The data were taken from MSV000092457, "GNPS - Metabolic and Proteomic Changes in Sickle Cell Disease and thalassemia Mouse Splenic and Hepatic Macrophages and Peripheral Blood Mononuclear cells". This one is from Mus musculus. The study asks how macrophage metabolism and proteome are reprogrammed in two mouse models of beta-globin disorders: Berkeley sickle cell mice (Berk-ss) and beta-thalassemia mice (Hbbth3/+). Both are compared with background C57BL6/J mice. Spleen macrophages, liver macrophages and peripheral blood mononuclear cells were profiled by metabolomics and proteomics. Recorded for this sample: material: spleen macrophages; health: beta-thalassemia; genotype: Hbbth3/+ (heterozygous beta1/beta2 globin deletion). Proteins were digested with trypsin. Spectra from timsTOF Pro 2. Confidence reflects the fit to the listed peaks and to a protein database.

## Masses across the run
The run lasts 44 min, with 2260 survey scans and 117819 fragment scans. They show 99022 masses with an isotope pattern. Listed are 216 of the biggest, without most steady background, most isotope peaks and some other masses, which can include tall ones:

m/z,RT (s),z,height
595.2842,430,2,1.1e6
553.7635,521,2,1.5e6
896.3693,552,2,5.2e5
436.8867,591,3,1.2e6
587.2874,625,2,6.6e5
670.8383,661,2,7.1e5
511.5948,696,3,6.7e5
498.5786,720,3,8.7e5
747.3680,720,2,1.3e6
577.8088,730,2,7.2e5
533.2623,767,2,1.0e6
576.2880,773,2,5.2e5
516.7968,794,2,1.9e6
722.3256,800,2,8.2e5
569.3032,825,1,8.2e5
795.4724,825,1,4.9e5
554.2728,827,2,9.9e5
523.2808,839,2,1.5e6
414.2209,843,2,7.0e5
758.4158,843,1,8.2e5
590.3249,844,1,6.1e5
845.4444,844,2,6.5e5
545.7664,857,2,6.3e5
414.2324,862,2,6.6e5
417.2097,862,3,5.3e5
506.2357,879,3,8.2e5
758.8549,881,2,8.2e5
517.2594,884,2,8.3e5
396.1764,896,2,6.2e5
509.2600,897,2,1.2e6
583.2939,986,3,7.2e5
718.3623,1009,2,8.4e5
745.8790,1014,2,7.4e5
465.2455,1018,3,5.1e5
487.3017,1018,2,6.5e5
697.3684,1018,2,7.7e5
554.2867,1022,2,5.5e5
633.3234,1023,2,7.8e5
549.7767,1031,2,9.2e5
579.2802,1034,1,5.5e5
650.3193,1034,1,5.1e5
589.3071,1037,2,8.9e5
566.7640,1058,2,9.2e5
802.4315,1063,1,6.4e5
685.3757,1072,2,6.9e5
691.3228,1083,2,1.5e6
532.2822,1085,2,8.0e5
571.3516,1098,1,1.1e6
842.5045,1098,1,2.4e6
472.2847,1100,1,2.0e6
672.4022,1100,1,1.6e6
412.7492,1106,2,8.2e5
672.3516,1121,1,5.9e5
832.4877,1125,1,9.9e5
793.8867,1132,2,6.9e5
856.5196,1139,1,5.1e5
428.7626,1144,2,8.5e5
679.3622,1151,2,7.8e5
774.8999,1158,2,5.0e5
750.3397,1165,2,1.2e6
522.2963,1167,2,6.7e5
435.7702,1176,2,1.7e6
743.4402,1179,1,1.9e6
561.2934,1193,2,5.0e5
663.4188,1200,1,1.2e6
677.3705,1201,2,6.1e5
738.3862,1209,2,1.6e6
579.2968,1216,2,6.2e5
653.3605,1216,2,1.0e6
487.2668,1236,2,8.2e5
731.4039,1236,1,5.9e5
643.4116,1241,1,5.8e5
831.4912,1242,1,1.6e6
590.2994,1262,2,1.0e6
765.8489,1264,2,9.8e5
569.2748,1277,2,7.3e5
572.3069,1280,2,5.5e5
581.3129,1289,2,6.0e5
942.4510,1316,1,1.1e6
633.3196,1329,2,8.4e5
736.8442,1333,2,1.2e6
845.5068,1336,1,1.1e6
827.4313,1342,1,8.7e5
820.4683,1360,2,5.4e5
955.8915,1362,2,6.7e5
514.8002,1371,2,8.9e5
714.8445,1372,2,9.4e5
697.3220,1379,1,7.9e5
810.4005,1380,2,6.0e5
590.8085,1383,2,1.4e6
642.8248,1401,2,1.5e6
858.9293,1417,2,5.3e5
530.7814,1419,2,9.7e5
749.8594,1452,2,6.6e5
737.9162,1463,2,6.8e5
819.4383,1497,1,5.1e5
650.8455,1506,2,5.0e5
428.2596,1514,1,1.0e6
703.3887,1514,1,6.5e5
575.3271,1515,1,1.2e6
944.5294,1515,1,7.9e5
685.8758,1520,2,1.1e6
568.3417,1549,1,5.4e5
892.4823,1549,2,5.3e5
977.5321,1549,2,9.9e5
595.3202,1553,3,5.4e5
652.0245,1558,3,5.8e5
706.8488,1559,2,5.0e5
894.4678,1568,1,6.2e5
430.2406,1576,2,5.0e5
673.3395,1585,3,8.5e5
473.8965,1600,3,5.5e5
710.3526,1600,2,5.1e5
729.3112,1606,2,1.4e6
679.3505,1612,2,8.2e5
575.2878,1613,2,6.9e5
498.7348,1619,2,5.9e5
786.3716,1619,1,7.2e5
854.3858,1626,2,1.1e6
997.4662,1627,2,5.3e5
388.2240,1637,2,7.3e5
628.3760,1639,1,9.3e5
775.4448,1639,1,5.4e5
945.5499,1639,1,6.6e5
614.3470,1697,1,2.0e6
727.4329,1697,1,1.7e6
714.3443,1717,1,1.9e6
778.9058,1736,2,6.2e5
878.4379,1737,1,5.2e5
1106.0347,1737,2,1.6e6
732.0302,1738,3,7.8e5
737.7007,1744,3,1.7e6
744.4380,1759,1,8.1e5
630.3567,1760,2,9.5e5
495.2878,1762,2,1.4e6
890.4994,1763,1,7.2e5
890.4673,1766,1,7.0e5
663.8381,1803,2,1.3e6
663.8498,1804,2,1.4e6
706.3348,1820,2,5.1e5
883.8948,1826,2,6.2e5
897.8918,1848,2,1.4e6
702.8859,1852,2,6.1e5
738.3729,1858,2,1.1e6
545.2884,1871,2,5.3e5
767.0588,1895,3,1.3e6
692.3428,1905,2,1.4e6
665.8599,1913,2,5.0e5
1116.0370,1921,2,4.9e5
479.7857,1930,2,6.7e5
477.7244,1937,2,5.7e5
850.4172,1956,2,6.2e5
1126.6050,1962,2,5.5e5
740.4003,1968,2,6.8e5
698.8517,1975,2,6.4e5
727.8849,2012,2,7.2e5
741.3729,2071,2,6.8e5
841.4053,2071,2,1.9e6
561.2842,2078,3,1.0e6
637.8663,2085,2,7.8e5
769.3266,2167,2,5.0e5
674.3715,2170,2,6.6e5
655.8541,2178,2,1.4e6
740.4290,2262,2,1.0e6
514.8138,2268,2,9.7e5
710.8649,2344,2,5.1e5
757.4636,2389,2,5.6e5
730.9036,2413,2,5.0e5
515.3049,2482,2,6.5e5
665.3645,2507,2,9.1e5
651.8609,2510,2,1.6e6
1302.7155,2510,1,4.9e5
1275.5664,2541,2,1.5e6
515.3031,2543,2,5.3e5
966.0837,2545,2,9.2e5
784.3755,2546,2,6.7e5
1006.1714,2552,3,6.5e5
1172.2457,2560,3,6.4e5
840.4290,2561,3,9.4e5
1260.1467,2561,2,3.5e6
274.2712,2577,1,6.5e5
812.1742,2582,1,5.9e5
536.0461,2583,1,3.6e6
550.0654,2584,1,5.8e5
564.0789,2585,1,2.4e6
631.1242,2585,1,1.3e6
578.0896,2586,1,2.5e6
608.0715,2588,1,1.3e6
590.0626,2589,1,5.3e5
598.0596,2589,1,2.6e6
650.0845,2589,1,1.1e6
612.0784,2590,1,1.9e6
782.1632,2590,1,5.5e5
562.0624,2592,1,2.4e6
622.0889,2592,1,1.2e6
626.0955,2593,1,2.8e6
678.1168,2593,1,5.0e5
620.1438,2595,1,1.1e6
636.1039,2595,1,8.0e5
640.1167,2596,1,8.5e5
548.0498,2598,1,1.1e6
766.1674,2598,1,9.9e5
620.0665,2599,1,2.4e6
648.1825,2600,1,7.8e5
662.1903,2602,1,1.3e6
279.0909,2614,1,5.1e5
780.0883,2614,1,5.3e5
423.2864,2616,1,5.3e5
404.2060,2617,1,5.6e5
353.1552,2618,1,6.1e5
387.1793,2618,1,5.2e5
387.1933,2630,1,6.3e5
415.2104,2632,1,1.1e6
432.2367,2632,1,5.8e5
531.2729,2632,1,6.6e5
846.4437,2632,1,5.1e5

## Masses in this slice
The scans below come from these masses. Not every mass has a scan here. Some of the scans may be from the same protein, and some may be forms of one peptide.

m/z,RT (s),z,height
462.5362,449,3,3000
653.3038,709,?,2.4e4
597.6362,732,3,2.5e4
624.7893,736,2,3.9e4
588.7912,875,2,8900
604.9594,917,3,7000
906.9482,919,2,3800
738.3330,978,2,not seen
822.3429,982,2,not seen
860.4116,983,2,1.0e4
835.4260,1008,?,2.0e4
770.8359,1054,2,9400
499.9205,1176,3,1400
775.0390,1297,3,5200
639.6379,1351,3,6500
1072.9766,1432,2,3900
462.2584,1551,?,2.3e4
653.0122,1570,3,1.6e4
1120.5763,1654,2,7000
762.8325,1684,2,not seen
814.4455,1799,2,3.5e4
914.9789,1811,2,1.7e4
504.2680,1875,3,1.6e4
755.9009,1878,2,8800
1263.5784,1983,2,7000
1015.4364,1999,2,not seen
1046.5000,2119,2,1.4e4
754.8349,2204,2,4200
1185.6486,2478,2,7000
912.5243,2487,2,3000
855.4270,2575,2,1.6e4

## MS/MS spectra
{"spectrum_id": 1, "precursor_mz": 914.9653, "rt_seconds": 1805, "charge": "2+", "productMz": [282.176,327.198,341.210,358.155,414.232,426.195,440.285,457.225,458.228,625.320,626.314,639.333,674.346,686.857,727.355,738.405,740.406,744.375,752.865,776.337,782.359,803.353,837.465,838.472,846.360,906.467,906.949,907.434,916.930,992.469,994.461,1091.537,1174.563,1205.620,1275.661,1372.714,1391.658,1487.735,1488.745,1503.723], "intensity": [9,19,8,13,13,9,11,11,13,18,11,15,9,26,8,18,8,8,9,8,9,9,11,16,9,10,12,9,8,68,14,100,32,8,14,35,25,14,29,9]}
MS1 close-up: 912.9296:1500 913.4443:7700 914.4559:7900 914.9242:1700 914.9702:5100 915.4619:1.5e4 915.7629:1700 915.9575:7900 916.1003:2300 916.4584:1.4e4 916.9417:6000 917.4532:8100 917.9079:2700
Peptide call: VLEDPAIVSDENFGPVK
Match confidence: 90%
Runners-up: nothing close
Source protein: NAD kinase (Nadk, P58058)
Explained peaks:
992.469 y9
1091.537 y10
1275.661 y12
1372.714 y13
686.857 y13^2+
1487.735 y14
744.375 y14^2+
457.225 b4
625.320 b6
738.405 b7
837.465 b8
906.467 precursor-17^2+
Looks chimeric with: GVGIISEGNETVEDIAAR (2+), giving b5 440.285, y6 674.346, y11 1174.563, y14 1503.723

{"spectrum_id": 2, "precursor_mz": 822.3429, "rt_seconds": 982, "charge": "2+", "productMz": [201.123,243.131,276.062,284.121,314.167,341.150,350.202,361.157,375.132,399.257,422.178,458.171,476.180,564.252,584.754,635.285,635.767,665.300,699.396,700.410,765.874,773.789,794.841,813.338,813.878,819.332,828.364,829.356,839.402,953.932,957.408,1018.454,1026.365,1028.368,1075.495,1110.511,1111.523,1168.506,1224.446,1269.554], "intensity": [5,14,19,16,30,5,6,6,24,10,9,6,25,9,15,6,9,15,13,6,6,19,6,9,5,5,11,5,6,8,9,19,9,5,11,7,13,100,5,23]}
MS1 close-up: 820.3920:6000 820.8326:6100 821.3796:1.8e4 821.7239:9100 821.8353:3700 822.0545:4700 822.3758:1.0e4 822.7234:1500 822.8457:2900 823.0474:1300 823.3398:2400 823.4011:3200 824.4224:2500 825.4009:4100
Peptide call: DC[+57.0215]VTPNEYTAAC[+57.0215]SR
Match confidence: 99%
Runners-up: nothing close
Source protein: Vacuolar protein sorting-associated protein 28 homolog (Vps28, Q9D1C8)
Explained peaks:
422.178 y3
564.252 y5
665.300 y6
828.364 y7
957.408 y8
1168.506 y10
584.754 y10^2+
1269.554 y11
635.285 y11^2+
276.062 b2
375.132 b3
476.180 b4
458.171 b4-18
813.338 precursor-18^2+
201.123 VT internal

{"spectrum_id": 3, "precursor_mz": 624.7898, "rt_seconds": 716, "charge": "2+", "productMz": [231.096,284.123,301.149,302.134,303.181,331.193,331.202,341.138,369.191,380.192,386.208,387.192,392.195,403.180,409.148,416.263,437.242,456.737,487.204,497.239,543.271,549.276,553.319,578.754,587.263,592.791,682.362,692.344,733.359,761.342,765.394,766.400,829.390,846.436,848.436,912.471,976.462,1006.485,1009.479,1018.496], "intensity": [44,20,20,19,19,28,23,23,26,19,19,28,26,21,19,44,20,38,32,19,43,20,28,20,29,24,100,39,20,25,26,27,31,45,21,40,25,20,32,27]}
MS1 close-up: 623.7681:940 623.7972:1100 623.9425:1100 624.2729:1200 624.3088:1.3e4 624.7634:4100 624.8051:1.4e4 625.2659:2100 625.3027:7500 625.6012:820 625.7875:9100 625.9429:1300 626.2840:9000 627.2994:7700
Peptide call: SANFM[+15.9949]EHIQR
Match confidence: 99%
Runners-up: nothing close
Source protein: E3 ubiquitin-protein ligase RNF114 (Rnf114, Q9ET26)
Explained peaks:
303.181 y2
416.263 y3
553.319 y4
682.362 y5
829.390 y6
976.462 y7
765.394 y6-64
912.471 y7-64
592.791 precursor-64^2+
380.192 EHI internal

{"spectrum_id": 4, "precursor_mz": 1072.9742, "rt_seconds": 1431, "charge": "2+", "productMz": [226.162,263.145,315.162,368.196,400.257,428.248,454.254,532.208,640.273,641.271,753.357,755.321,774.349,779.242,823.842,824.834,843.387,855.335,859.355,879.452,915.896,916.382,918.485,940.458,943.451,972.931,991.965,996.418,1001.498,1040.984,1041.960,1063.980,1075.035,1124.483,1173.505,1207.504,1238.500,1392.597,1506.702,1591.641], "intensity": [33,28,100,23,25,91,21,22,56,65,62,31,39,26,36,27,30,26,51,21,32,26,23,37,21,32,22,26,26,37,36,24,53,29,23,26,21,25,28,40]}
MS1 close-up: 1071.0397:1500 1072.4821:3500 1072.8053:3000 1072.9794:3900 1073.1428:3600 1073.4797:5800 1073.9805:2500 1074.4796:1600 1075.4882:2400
Peptide call: NSLLAGGDDDTM[+15.9949]SVISGM[+15.9949]SSR
Match confidence: 90%
Runners-up: nothing close
Source protein: Cohesin subunit SA-2 (Stag2, O35638)
Explained peaks:
640.273 y6
753.357 y7
823.842 y16^2+
859.355 y17^2+
915.896 y18^2+
428.248 b4
843.387 b9
1392.597 b14
400.257 a4
1040.984 precursor-64^2+
1063.980 precursor-18^2+

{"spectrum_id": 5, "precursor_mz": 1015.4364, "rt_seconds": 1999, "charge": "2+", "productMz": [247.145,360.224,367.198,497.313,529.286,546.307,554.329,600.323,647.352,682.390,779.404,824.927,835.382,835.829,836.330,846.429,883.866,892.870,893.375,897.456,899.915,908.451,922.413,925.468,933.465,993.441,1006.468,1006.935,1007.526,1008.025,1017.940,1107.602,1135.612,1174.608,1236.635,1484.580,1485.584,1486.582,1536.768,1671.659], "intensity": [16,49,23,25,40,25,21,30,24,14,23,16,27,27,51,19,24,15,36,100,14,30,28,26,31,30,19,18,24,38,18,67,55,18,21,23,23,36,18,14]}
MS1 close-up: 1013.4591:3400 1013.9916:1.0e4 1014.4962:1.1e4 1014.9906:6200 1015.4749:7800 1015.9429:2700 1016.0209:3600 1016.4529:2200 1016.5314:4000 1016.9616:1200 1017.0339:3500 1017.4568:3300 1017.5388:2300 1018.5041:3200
Peptide call: VFIWTC[+57.0215]DDASGNM[+15.9949]WSPK
Match confidence: 90%
Runners-up: nothing close
Source protein: Protein SEC13 homolog (Sec13, Q9D1M0)
Explained peaks:
835.382 y7
993.441 y9
1484.580 y13
835.829 y14^2+
247.145 b2
360.224 b3
546.307 b4
647.352 b5
922.413 b7
883.866 y15-17^2+
1006.935 precursor-17^2+
836.330 y14^2+ isotope
1485.584 y13 isotope
1486.582 y13 2nd isotope

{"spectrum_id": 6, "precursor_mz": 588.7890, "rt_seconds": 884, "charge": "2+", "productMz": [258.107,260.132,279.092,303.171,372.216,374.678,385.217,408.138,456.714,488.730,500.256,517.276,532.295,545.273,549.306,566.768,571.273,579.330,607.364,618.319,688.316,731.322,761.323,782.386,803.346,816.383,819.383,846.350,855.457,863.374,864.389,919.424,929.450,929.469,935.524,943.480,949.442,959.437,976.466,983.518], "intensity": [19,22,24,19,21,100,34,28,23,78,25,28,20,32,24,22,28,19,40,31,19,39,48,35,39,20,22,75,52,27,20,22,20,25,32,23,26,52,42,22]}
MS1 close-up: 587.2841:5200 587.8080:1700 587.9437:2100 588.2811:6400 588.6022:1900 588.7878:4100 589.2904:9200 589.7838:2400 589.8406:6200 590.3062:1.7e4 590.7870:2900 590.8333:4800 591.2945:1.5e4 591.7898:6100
Peptide call: SLLDAC[+57.0215]EGRR
Match confidence: 90%
Runners-up: nothing close
Source protein: Spectrin beta chain, non-erythrocytic 1 (Sptbn1, Q62261)
Explained peaks:
517.276 y4
374.678 y6^2+
863.374 y7
976.466 y8
488.730 y8^2+
545.273 y9^2+
846.350 b8
500.256 y4-17
731.322 y6-17
959.437 y8-17

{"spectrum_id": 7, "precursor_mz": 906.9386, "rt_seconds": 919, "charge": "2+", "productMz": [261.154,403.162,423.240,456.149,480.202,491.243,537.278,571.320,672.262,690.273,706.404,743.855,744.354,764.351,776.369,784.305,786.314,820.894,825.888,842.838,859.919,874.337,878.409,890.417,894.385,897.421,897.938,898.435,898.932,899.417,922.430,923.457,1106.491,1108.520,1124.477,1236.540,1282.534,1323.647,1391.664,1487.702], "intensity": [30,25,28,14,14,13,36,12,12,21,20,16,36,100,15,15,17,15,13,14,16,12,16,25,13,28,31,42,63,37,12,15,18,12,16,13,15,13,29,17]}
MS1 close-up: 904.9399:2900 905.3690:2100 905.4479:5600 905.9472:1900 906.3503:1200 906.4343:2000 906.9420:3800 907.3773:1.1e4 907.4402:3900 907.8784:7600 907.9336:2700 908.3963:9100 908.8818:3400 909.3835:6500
Peptide call: TAIHNGLSENGLDTEGGK
Match confidence: 99%
Runners-up: nothing close
Source protein: NAD kinase (Nadk, P58058)
Explained peaks:
261.154 y3
491.243 y5
776.369 y8
890.417 y9
1106.491 y11
764.351 y15^2+
820.894 y16^2+
537.278 b5
923.457 b9
897.938 precursor-18^2+
898.435 precursor-18^2+ isotope
898.932 precursor-18^2+ 2nd isotope
Looks chimeric with: IEC[+57.0215]ESAETTEDC[+57.0215]IEK (2+), giving b3 403.162, b6 690.273, y7 894.385, y9 1124.477, y11 1282.534

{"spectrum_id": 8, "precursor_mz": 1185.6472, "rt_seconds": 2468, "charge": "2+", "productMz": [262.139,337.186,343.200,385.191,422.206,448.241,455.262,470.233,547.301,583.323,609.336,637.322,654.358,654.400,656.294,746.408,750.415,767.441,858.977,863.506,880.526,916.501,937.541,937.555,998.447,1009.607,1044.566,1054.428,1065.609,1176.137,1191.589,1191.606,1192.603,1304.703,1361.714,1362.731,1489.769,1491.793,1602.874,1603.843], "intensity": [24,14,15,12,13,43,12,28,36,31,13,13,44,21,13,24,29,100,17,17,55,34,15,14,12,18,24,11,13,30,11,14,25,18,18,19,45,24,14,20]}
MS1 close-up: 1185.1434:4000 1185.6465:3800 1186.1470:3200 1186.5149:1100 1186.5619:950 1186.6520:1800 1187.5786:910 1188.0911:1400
Peptide call: none found

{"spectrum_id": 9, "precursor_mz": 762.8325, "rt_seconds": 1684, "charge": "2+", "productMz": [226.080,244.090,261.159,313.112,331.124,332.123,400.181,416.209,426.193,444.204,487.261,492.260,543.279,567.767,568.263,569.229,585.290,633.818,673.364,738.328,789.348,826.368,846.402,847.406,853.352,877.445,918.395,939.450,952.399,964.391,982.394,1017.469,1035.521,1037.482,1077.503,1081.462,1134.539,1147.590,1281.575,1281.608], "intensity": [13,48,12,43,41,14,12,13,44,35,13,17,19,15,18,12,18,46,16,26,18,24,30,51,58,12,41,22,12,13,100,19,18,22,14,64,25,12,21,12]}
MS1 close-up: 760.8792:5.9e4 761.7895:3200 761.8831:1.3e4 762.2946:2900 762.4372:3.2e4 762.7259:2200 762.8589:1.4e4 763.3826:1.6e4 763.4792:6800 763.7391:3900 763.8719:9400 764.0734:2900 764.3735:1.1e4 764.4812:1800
Peptide call: DQSLVEDMDAM[+15.9949]VR
Match confidence: 95%
Runners-up: nothing close
Source protein: Putative phospholipase B-like 2 (Plbd2, Q3TCN2)
Explained peaks:
492.260 y4
738.328 y6
853.352 y7
982.394 y8
1081.462 y9
1281.575 y11
244.090 b2
331.124 b3
444.204 b4
543.279 b5
918.395 b8
789.348 y7-64
964.391 y8-18
1017.469 y9-64
226.080 b2-18
313.112 b3-18
426.193 b4-18

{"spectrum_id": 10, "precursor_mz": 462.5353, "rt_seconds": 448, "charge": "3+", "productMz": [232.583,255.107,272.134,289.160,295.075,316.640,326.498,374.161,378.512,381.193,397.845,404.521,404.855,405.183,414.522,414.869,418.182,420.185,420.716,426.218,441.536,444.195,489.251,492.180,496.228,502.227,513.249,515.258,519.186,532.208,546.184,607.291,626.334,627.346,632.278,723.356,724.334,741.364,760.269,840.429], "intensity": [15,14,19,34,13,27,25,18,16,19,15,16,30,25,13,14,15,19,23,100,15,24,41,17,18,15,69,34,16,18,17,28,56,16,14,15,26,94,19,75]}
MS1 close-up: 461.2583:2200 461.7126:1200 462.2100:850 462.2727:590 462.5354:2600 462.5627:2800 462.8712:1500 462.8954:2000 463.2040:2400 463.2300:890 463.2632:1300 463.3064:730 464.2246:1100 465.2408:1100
Peptide call: M[+15.9949]M[+15.9949]NHVDLSHNR
Match confidence: 99%
Runners-up: nothing close
Source protein: CD180 antigen (Cd180, Q62192)
Explained peaks:
289.160 y2
426.218 y3
513.249 y4
626.334 y5
741.364 y6
840.429 y7
420.716 y7^2+
489.251 y8^2+
326.498 y8^3+
295.075 b2
760.269 b6
272.134 y2-17
496.228 y4-17
723.356 y6-18
724.334 y6-17

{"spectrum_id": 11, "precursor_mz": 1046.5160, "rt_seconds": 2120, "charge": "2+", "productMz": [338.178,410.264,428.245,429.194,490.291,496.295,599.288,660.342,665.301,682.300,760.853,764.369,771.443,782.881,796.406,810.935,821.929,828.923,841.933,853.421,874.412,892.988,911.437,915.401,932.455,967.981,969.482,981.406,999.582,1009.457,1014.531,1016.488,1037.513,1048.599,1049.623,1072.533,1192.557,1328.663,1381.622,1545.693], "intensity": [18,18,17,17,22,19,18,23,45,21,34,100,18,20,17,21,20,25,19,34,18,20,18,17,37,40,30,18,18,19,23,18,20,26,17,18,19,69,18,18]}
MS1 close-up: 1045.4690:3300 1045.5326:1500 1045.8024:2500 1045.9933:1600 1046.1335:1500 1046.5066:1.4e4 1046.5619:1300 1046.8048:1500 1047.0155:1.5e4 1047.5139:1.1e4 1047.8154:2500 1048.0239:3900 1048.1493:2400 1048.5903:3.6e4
Peptide call: unknown

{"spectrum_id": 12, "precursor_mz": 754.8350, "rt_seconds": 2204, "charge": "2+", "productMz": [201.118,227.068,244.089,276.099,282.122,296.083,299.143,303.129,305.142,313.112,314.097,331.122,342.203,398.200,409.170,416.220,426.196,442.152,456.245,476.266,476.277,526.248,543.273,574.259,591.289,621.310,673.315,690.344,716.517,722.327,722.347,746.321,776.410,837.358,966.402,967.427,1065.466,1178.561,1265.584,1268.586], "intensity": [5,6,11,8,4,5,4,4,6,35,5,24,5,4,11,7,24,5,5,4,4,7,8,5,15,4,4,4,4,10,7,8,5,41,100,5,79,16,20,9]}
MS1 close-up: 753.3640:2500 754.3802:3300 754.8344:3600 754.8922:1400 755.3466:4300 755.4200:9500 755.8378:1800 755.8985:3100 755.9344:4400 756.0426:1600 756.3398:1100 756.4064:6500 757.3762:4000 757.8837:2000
Relative to scan 9, the neutral mass is about 15.99 Da lighter. Recurring here: scan 9's b2, b3 and b5. Moved by the same mass: scan 9's y4 to 476.266, y6 to 722.327, y7 to 837.358, y8 to 966.402, y9 to 1065.466.
Peptide call: DQSLVEDMDAMVR
Match confidence: 99%
Runners-up: nothing close
Source protein: Putative phospholipase B-like 2 (Plbd2, Q3TCN2)
Explained peaks:
476.266 y4
591.289 y5
722.327 y6
837.358 y7
966.402 y8
1065.466 y9
1178.561 y10
1265.584 y11
244.089 b2
331.122 b3
543.273 b5
574.259 y5-17
227.068 b2-17
313.112 b3-18
314.097 b3-17
426.196 b4-18
526.248 b5-17
303.129 a3
746.321 precursor-17^2+
342.203 LVE internal

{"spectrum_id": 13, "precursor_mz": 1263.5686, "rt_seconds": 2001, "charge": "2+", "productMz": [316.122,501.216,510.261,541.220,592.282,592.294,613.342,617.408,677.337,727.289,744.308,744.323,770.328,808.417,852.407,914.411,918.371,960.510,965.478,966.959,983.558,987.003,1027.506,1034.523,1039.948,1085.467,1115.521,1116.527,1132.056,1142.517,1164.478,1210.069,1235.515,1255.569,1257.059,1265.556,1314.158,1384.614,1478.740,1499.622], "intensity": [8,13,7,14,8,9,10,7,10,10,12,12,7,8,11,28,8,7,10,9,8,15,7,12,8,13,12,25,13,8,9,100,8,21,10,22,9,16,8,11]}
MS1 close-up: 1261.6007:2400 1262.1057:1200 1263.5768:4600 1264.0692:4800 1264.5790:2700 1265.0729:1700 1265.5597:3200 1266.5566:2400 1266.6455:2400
Peptide call: YKYPMVSSWEYGWHVGDFM[+15.9949]K
Match confidence: 40%
Runners-up: FFSDC[+57.0215]LKEEVSVLPQEPEEDE - 15%
The fragments do not clearly separate these candidates.
Source protein: Predicted gene 45521 (Gm45521, A0A1B0GRK0), if the peptide is right
Explained peaks, taking the likeliest candidate:
1255.569 y10
1384.614 y11
1142.517 b9
852.407 b7-17

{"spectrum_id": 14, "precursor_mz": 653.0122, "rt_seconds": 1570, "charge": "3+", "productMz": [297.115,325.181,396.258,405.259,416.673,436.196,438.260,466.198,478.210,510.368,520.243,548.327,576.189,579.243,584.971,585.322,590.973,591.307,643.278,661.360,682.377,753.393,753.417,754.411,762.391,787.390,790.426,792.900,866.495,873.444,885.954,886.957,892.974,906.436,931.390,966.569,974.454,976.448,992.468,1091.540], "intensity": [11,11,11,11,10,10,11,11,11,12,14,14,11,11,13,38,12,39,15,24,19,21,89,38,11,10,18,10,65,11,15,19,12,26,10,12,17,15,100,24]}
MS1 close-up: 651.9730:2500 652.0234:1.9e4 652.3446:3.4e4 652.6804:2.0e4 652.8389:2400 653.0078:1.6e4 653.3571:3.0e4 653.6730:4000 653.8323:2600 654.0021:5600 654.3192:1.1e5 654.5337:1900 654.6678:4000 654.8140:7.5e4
Compared with scan 1, this peptide measures about 128.10 Da heavier. The peaks in common include that scan's y9 and y10. Shifted by that mass: scan 1's b4 to 585.322 (b5 here), b6 to 753.417 (b7 here), b7 to 866.495 (b8 here).
Peptide call: KVLEDPAIVSDENFGPVK
Match confidence: 90%
Runners-up: nothing close
Source protein: NAD kinase (Nadk, P58058)
Explained peaks:
661.360 y6
992.468 y9
1091.540 y10
585.322 b5
682.377 b6
753.417 b7
866.495 b8
974.454 y9-18

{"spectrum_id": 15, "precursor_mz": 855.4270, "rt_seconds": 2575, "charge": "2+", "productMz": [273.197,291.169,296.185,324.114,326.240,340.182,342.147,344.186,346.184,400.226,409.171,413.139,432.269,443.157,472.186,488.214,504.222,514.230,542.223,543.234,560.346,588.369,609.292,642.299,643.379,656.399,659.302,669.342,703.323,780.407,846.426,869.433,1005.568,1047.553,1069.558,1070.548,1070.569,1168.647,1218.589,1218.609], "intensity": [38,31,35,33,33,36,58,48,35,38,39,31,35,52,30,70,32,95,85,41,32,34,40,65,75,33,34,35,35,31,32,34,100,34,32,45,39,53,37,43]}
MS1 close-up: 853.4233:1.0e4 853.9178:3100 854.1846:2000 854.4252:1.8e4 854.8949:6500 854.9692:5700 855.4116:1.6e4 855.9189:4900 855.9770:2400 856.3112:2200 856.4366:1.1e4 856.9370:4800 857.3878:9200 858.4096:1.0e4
Peptide call: C[+39.9949]IADVVSLFITVM[+15.9949]DK
Match confidence: 35%
Runners-up: nothing close
Source protein: Vacuolar protein sorting-associated protein 28 homolog (Vps28, Q9D1C8), if the peptide is right
Explained peaks:
409.171 y3
609.292 y5
869.433 y7
1069.558 y9
1168.647 y10
443.157 b4
542.223 b5
514.230 a5
846.426 precursor-18^2+
1070.569 y9 isotope

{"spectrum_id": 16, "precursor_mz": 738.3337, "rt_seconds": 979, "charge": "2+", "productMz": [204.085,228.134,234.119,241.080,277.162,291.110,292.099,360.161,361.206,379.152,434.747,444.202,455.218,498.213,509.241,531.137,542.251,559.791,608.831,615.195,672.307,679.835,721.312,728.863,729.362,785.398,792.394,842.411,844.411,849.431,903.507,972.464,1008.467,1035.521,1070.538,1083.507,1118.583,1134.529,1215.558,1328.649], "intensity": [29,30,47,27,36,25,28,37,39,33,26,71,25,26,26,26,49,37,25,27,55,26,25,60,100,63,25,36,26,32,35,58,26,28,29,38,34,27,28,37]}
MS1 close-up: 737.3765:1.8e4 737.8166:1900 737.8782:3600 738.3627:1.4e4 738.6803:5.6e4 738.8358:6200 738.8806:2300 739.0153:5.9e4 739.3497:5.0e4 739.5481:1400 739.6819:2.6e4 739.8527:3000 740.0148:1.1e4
Peptide call: NFDQEGLVEHC[+57.0215]K
Match confidence: 90%
Runners-up: nothing close
Source protein: E3 ubiquitin-protein ligase RNF114 (Rnf114, Q9ET26)
Explained peaks:
444.202 y3
672.307 y5
785.398 y6
842.411 y7

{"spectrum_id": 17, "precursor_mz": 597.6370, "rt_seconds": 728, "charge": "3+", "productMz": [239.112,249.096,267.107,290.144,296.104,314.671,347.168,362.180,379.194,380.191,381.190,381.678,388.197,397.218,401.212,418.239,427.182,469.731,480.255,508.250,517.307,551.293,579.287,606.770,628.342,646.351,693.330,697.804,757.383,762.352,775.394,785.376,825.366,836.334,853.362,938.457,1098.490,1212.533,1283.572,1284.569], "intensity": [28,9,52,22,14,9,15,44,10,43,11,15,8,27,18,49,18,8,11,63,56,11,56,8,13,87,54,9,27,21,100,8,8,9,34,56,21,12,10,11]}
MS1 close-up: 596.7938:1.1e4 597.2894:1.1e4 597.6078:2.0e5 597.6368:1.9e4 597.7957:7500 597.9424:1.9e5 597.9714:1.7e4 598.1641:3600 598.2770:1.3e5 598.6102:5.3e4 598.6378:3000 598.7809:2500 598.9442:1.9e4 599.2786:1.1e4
Peptide call: no peptide assigned
Several fragments fit a peptide of similar m/z: HELQANC[+57.0215]YEEVKDR (3+), giving b2 267.107, y2 290.144, b3 380.191, y3 418.239, b4 508.250, y4 517.307, b5 579.287, y5 646.351, b6 693.330, y6 775.394, b7 853.362, y7 938.457, y8 1098.490, y9 1212.533, y10 1283.572

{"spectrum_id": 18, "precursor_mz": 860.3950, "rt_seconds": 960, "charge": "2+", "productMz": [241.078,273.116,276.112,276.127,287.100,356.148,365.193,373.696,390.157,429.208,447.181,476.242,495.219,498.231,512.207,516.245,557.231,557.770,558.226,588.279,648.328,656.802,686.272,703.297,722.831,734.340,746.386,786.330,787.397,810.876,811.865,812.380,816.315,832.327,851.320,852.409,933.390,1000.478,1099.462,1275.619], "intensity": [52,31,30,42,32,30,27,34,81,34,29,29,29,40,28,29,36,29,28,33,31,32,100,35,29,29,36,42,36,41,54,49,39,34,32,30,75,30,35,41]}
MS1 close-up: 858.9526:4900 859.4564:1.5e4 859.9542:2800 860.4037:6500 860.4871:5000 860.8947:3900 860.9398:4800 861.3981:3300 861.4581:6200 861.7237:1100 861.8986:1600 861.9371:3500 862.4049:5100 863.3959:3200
Peptide call: GQGSVSASITEGQQNEQ
Match confidence: 90%
Runners-up: nothing close
Source protein: Protein SEC13 homolog (Sec13, Q9D1M0)
Explained peaks:
390.157 y3
703.297 y6
832.327 y7
933.390 y8
429.208 b5
516.245 b6
787.397 b9
686.272 y6-17
498.231 b6-18
1000.478 b11-17
273.116 QGS internal

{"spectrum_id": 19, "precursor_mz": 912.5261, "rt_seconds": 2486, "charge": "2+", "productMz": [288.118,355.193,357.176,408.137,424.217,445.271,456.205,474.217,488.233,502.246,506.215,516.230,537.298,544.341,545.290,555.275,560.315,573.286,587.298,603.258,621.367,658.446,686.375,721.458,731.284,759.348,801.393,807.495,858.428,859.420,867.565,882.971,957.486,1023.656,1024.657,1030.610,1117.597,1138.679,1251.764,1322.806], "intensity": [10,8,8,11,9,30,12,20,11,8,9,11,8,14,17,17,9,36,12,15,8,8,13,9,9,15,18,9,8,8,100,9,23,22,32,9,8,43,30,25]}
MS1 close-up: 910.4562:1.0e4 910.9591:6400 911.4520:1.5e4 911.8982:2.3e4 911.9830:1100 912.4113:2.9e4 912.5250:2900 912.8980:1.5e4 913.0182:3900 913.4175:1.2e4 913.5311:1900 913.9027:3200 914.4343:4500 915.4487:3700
Peptide call: VVSSEALDGVPILVLANK
Match confidence: 90%
Runners-up: nothing close
Source protein: ADP-ribosylation factor-related protein 1 (Arfrp1, Q8BXL7)
Explained peaks:
445.271 y4
544.341 y5
867.565 y8
1023.656 y10
1138.679 y11
1251.764 y12
1322.806 y13
502.246 b5
573.286 b6
686.375 b7
801.393 b8
858.428 b9
957.486 b10
355.193 b4-18
555.275 b6-18
545.290 a6
288.118 SEA internal
357.176 ALDG internal

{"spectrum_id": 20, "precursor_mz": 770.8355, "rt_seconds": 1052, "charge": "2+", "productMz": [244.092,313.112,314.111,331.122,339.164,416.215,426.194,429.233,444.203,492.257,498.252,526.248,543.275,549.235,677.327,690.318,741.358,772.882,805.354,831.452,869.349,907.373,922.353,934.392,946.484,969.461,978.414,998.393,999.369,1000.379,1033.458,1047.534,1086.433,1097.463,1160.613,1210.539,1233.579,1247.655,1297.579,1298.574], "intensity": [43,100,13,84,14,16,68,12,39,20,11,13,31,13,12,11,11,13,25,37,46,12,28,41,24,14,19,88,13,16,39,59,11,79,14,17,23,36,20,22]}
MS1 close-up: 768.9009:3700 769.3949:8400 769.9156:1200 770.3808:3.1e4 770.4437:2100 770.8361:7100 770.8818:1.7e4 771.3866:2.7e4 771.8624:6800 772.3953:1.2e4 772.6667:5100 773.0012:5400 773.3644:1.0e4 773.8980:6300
Compared with scan 9, the neutral mass is about 16.01 Da heavier. Shared peaks include scan 9's b2, b3, b4, b5 and y4. Moved by the same mass: scan 9's b8 to 934.392, y7 to 869.349, y8 to 998.393, y9 to 1097.463, y11 to 1297.579.
Peptide call: DQSLVEDM[+15.9949]DAM[+15.9949]VR
Match confidence: 99%
Runners-up: nothing close
Source protein: Putative phospholipase B-like 2 (Plbd2, Q3TCN2)
Explained peaks:
492.257 y4
869.349 y7
998.393 y8
1097.463 y9
549.235 y9^2+
1210.539 y10
1297.579 y11
244.092 b2
331.122 b3
444.203 b4
543.275 b5
934.392 b8
690.318 y6-64
805.354 y7-64
1033.458 y9-64
1233.579 y11-64
313.112 b3-18
426.194 b4-18
526.248 b5-17
416.215 a4
429.233 SLVE internal
1298.574 y11 isotope
Looks chimeric with: YESLTDPSKLDSGK (2+), giving y8 831.452, y9 946.484, y10 1047.534, y11 1160.613

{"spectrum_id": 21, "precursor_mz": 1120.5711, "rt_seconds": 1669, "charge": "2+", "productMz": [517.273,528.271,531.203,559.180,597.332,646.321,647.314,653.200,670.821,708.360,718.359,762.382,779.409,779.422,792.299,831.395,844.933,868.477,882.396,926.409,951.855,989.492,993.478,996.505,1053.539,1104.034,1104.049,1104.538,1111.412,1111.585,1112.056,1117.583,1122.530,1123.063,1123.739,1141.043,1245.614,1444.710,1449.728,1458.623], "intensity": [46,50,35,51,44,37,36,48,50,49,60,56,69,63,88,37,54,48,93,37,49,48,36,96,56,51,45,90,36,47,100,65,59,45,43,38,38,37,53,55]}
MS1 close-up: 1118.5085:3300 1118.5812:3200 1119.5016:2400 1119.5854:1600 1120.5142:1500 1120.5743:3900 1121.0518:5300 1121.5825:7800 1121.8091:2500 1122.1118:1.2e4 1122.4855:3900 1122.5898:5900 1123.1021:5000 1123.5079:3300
Peptide call: QILQNQAAENATQLAEENVR
Match confidence: 90%
Runners-up: nothing close
Source protein: Calcium homeostasis modulator protein 6 (Calhm6, Q8C9E8)
Explained peaks:
517.273 y4
646.321 y5
1444.710 y13
597.332 b5
996.505 b9
708.360 b6-17
779.409 b7-17
1112.056 precursor-17^2+

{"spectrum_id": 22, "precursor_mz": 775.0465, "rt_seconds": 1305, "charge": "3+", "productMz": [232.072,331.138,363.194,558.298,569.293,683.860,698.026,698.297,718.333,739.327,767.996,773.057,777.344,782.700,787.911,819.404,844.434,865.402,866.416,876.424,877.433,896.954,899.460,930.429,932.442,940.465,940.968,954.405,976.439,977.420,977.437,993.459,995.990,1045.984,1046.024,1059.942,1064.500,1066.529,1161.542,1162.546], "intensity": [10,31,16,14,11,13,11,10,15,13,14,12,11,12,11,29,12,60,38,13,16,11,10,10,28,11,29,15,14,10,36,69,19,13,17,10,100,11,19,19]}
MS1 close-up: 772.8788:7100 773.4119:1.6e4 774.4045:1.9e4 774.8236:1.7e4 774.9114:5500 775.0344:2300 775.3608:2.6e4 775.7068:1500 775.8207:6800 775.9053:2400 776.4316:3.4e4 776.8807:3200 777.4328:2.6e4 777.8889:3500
Peptide call: AC[+57.0215]VLQNPQTIM[+15.9949]HIQDPASQR
Match confidence: 90%
Runners-up: nothing close
Source protein: NAD kinase (Nadk, P58058)
Explained peaks:
558.298 y5
819.404 y14^2+
876.424 y15^2+
940.465 y16^2+
698.026 y18^3+
232.072 b2
331.138 b3

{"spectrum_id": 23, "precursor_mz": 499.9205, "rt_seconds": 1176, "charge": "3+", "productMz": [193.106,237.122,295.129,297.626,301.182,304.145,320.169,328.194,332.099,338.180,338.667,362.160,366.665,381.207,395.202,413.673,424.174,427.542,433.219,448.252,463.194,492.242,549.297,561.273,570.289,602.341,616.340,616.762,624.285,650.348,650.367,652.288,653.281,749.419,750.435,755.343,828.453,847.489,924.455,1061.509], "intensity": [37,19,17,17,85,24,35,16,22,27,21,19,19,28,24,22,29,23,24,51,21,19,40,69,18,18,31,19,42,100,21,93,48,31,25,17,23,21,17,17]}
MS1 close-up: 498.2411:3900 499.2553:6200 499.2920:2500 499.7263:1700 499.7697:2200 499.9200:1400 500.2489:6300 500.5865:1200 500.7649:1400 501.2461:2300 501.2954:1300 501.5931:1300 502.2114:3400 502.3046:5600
Peptide call: SLHGPC[+57.0215]PVTTFGPK
Match confidence: 99%
Runners-up: nothing close
Source protein: NAD kinase (Nadk, P58058)
Explained peaks:
301.182 y3
448.252 y4
549.297 y5
650.348 y6
749.419 y7
338.180 b3
395.202 b4
652.288 b6
828.453 y8-18
320.169 b3-18
624.285 a6

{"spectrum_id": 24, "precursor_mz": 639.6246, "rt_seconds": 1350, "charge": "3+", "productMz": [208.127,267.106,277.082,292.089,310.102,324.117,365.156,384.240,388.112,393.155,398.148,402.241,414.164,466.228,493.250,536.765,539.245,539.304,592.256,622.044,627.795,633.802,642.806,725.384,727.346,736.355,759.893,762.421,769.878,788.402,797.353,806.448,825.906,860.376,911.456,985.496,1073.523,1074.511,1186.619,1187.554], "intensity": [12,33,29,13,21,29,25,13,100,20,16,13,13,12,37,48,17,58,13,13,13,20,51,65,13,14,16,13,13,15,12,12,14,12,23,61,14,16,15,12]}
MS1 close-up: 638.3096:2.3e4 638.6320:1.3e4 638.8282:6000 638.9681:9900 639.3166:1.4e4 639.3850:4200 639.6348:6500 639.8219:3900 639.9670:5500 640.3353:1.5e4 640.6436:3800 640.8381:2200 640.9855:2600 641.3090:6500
Peptide call: EM[+15.9949]ELNPDSPYWHQVR
Match confidence: 99%
Runners-up: nothing close
Source protein: Putative phospholipase B-like 2 (Plbd2, Q3TCN2)
Explained peaks:
402.241 y3
539.304 y4
725.384 y5
985.496 y7
493.250 y7^2+
536.765 y8^2+
1187.554 y9
642.806 y10^2+
277.082 b2
633.802 y10-18^2+
388.112 b3-18

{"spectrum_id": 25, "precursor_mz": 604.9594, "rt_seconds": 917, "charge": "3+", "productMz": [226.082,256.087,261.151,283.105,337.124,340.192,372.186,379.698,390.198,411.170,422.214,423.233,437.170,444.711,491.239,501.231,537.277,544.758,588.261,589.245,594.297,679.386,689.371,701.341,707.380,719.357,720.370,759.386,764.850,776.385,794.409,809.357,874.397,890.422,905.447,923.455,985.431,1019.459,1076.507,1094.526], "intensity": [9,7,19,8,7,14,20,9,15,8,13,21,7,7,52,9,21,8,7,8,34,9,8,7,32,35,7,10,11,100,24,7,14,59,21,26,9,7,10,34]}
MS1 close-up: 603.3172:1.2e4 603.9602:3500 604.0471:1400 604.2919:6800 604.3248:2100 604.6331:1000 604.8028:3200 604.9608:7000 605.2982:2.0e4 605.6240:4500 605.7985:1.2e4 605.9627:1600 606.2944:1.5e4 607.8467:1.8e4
The same neutral mass as scan 7, in a different charge state and at about the same time. The peaks in common include scan 7's b5, b9, y3, y5, y8 and y9.
Peptide call: TAIHNGLSENGLDTEGGK
Match confidence: 99%
Runners-up: nothing close
Source protein: NAD kinase (Nadk, P58058)
Explained peaks:
261.151 y3
390.198 y4
491.239 y5
719.357 y7
776.385 y8
890.422 y9
1019.459 y10
423.233 b4
537.277 b5
594.297 b6
707.380 b7
794.409 b8
923.455 b9
1094.526 b11
372.186 y4-18
588.261 y6-18
589.245 y6-17
701.341 y7-18
501.231 y10-18^2+
689.371 b7-18
905.447 b9-18
1076.507 b11-18
679.386 a7
422.214 IHNG internal

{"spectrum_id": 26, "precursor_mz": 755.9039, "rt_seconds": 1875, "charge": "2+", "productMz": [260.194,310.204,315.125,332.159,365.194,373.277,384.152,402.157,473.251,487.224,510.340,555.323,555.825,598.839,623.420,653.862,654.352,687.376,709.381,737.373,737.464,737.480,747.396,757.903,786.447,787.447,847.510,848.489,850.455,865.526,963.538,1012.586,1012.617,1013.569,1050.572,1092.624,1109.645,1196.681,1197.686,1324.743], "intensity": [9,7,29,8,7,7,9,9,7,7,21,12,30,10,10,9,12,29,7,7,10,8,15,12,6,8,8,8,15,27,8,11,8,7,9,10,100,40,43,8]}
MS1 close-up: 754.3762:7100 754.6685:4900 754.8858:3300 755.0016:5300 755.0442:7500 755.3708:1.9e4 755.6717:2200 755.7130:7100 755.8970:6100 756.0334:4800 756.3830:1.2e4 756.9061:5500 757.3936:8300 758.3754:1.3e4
Peptide call: DAQSPFQNLHLLK
Match confidence: 99%
Runners-up: nothing close
Source protein: CD180 antigen (Cd180, Q62192)
Explained peaks:
260.194 y2
373.277 y3
510.340 y4
623.420 y5
737.464 y6
865.526 y7
1012.586 y8
1109.645 y9
555.323 y9^2+
1196.681 y10
598.839 y10^2+
1324.743 y11
315.125 b3
402.157 b4
848.489 y7-17
1092.624 y9-17
653.862 y11-18^2+
654.352 y11-17^2+
384.152 b4-18
747.396 precursor-17^2+
332.159 SPF internal
487.224 PFQN internal
737.373 PFQNLH internal
1197.686 y10 isotope

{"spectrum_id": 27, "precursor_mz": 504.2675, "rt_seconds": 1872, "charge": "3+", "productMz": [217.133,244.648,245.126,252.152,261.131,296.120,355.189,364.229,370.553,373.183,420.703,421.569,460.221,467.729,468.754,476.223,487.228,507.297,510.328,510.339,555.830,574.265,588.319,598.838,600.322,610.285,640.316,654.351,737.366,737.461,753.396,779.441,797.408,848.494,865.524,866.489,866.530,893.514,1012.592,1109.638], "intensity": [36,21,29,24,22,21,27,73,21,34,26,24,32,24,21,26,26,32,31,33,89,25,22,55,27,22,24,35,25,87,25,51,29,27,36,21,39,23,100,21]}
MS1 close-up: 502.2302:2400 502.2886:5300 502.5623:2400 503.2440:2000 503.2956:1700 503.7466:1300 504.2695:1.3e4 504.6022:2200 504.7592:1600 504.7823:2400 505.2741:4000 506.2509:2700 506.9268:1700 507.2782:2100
Same neutral mass as scan 26, in a different charge state and at about the same time. The peaks in common include scan 26's y4, y6, y7, y8, y9 and y10^2+.
Peptide call: DAQSPFQNLHLLK
Match confidence: 99%
Runners-up: nothing close
Source protein: CD180 antigen (Cd180, Q62192)
Explained peaks:
510.339 y4
737.461 y6
865.524 y7
1012.592 y8
1109.638 y9
598.838 y10^2+
848.494 y7-17
654.351 y11-17^2+
373.183 PFQ internal
460.221 QSPF internal
487.228 PFQN internal
737.366 PFQNLH internal
866.530 y7 isotope

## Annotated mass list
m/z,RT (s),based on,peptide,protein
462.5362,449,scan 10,M[+15.9949]M[+15.9949]NHVDLSHNR,Cd180
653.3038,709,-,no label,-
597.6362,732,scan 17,no label,-
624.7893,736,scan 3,SANFM[+15.9949]EHIQR,Rnf114
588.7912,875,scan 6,SLLDAC[+57.0215]EGRR,Sptbn1
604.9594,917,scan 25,TAIHNGLSENGLDTEGGK,Nadk
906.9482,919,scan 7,TAIHNGLSENGLDTEGGK,Nadk
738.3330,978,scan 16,NFDQEGLVEHC[+57.0215]K,Rnf114
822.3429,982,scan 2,DC[+57.0215]VTPNEYTAAC[+57.0215]SR,Vps28
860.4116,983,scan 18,GQGSVSASITEGQQNEQ,Sec13
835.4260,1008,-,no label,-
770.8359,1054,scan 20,DQSLVEDM[+15.9949]DAM[+15.9949]VR,Plbd2
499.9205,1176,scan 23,SLHGPC[+57.0215]PVTTFGPK,Nadk
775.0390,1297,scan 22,AC[+57.0215]VLQNPQTIM[+15.9949]HIQDPASQR,Nadk
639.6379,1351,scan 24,EM[+15.9949]ELNPDSPYWHQVR,Plbd2
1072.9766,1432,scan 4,NSLLAGGDDDTM[+15.9949]SVISGM[+15.9949]SSR,Stag2
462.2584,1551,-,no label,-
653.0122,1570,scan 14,KVLEDPAIVSDENFGPVK,Nadk
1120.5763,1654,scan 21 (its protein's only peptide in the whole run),QILQNQAAENATQLAEENVR,Calhm6 (rests on one peptide)
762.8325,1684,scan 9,DQSLVEDMDAM[+15.9949]VR,Plbd2
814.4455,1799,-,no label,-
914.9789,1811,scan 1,VLEDPAIVSDENFGPVK,Nadk
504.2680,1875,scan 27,DAQSPFQNLHLLK,Cd180
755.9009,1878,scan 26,DAQSPFQNLHLLK,Cd180
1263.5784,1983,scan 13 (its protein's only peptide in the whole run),YKYPMVSSWEYGWHVGDFM[+15.9949]K (only a guess),"Predicted gene 45521 (A0A1B0GRK0), if the peptide is right (rests on one peptide)"
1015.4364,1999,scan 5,VFIWTC[+57.0215]DDASGNM[+15.9949]WSPK,Sec13
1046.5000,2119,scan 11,no label,-
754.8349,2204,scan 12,DQSLVEDMDAMVR,Plbd2
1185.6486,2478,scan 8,no label,-
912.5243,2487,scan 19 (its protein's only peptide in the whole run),VVSSEALDGVPILVLANK,Arfrp1 (rests on one peptide)
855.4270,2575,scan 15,C[+39.9949]IADVVSLFITVM[+15.9949]DK (only a guess),"Vps28, if the peptide is right"

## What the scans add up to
- Scans 1, 7, 14, 22, 23 and 25: 5 peptides of NAD kinase (Nadk, P58058). These scans cover residues 64-97, 142-159 and 254-271 of its 439 residues.
- Scans 3 and 16: 2 peptides of E3 ubiquitin-protein ligase RNF114 (Rnf114, Q9ET26). These scans cover residues 151-162 and 189-198 of its 229 residues.
- Scans 5 and 18: 2 peptides of Protein SEC13 homolog (Sec13, Q9D1M0). These scans cover residues 240-256 and 306-322 of its 322 residues.
- Scans 9, 12, 20 and 24: 2 peptides of Putative phospholipase B-like 2 (Plbd2, Q3TCN2). These scans cover residues 174-188 and 470-482 of its 594 residues.
- Scans 10, 26 and 27: 2 peptides of CD180 antigen (Cd180, Q62192). These scans cover residues 436-448 and 521-531 of its 661 residues.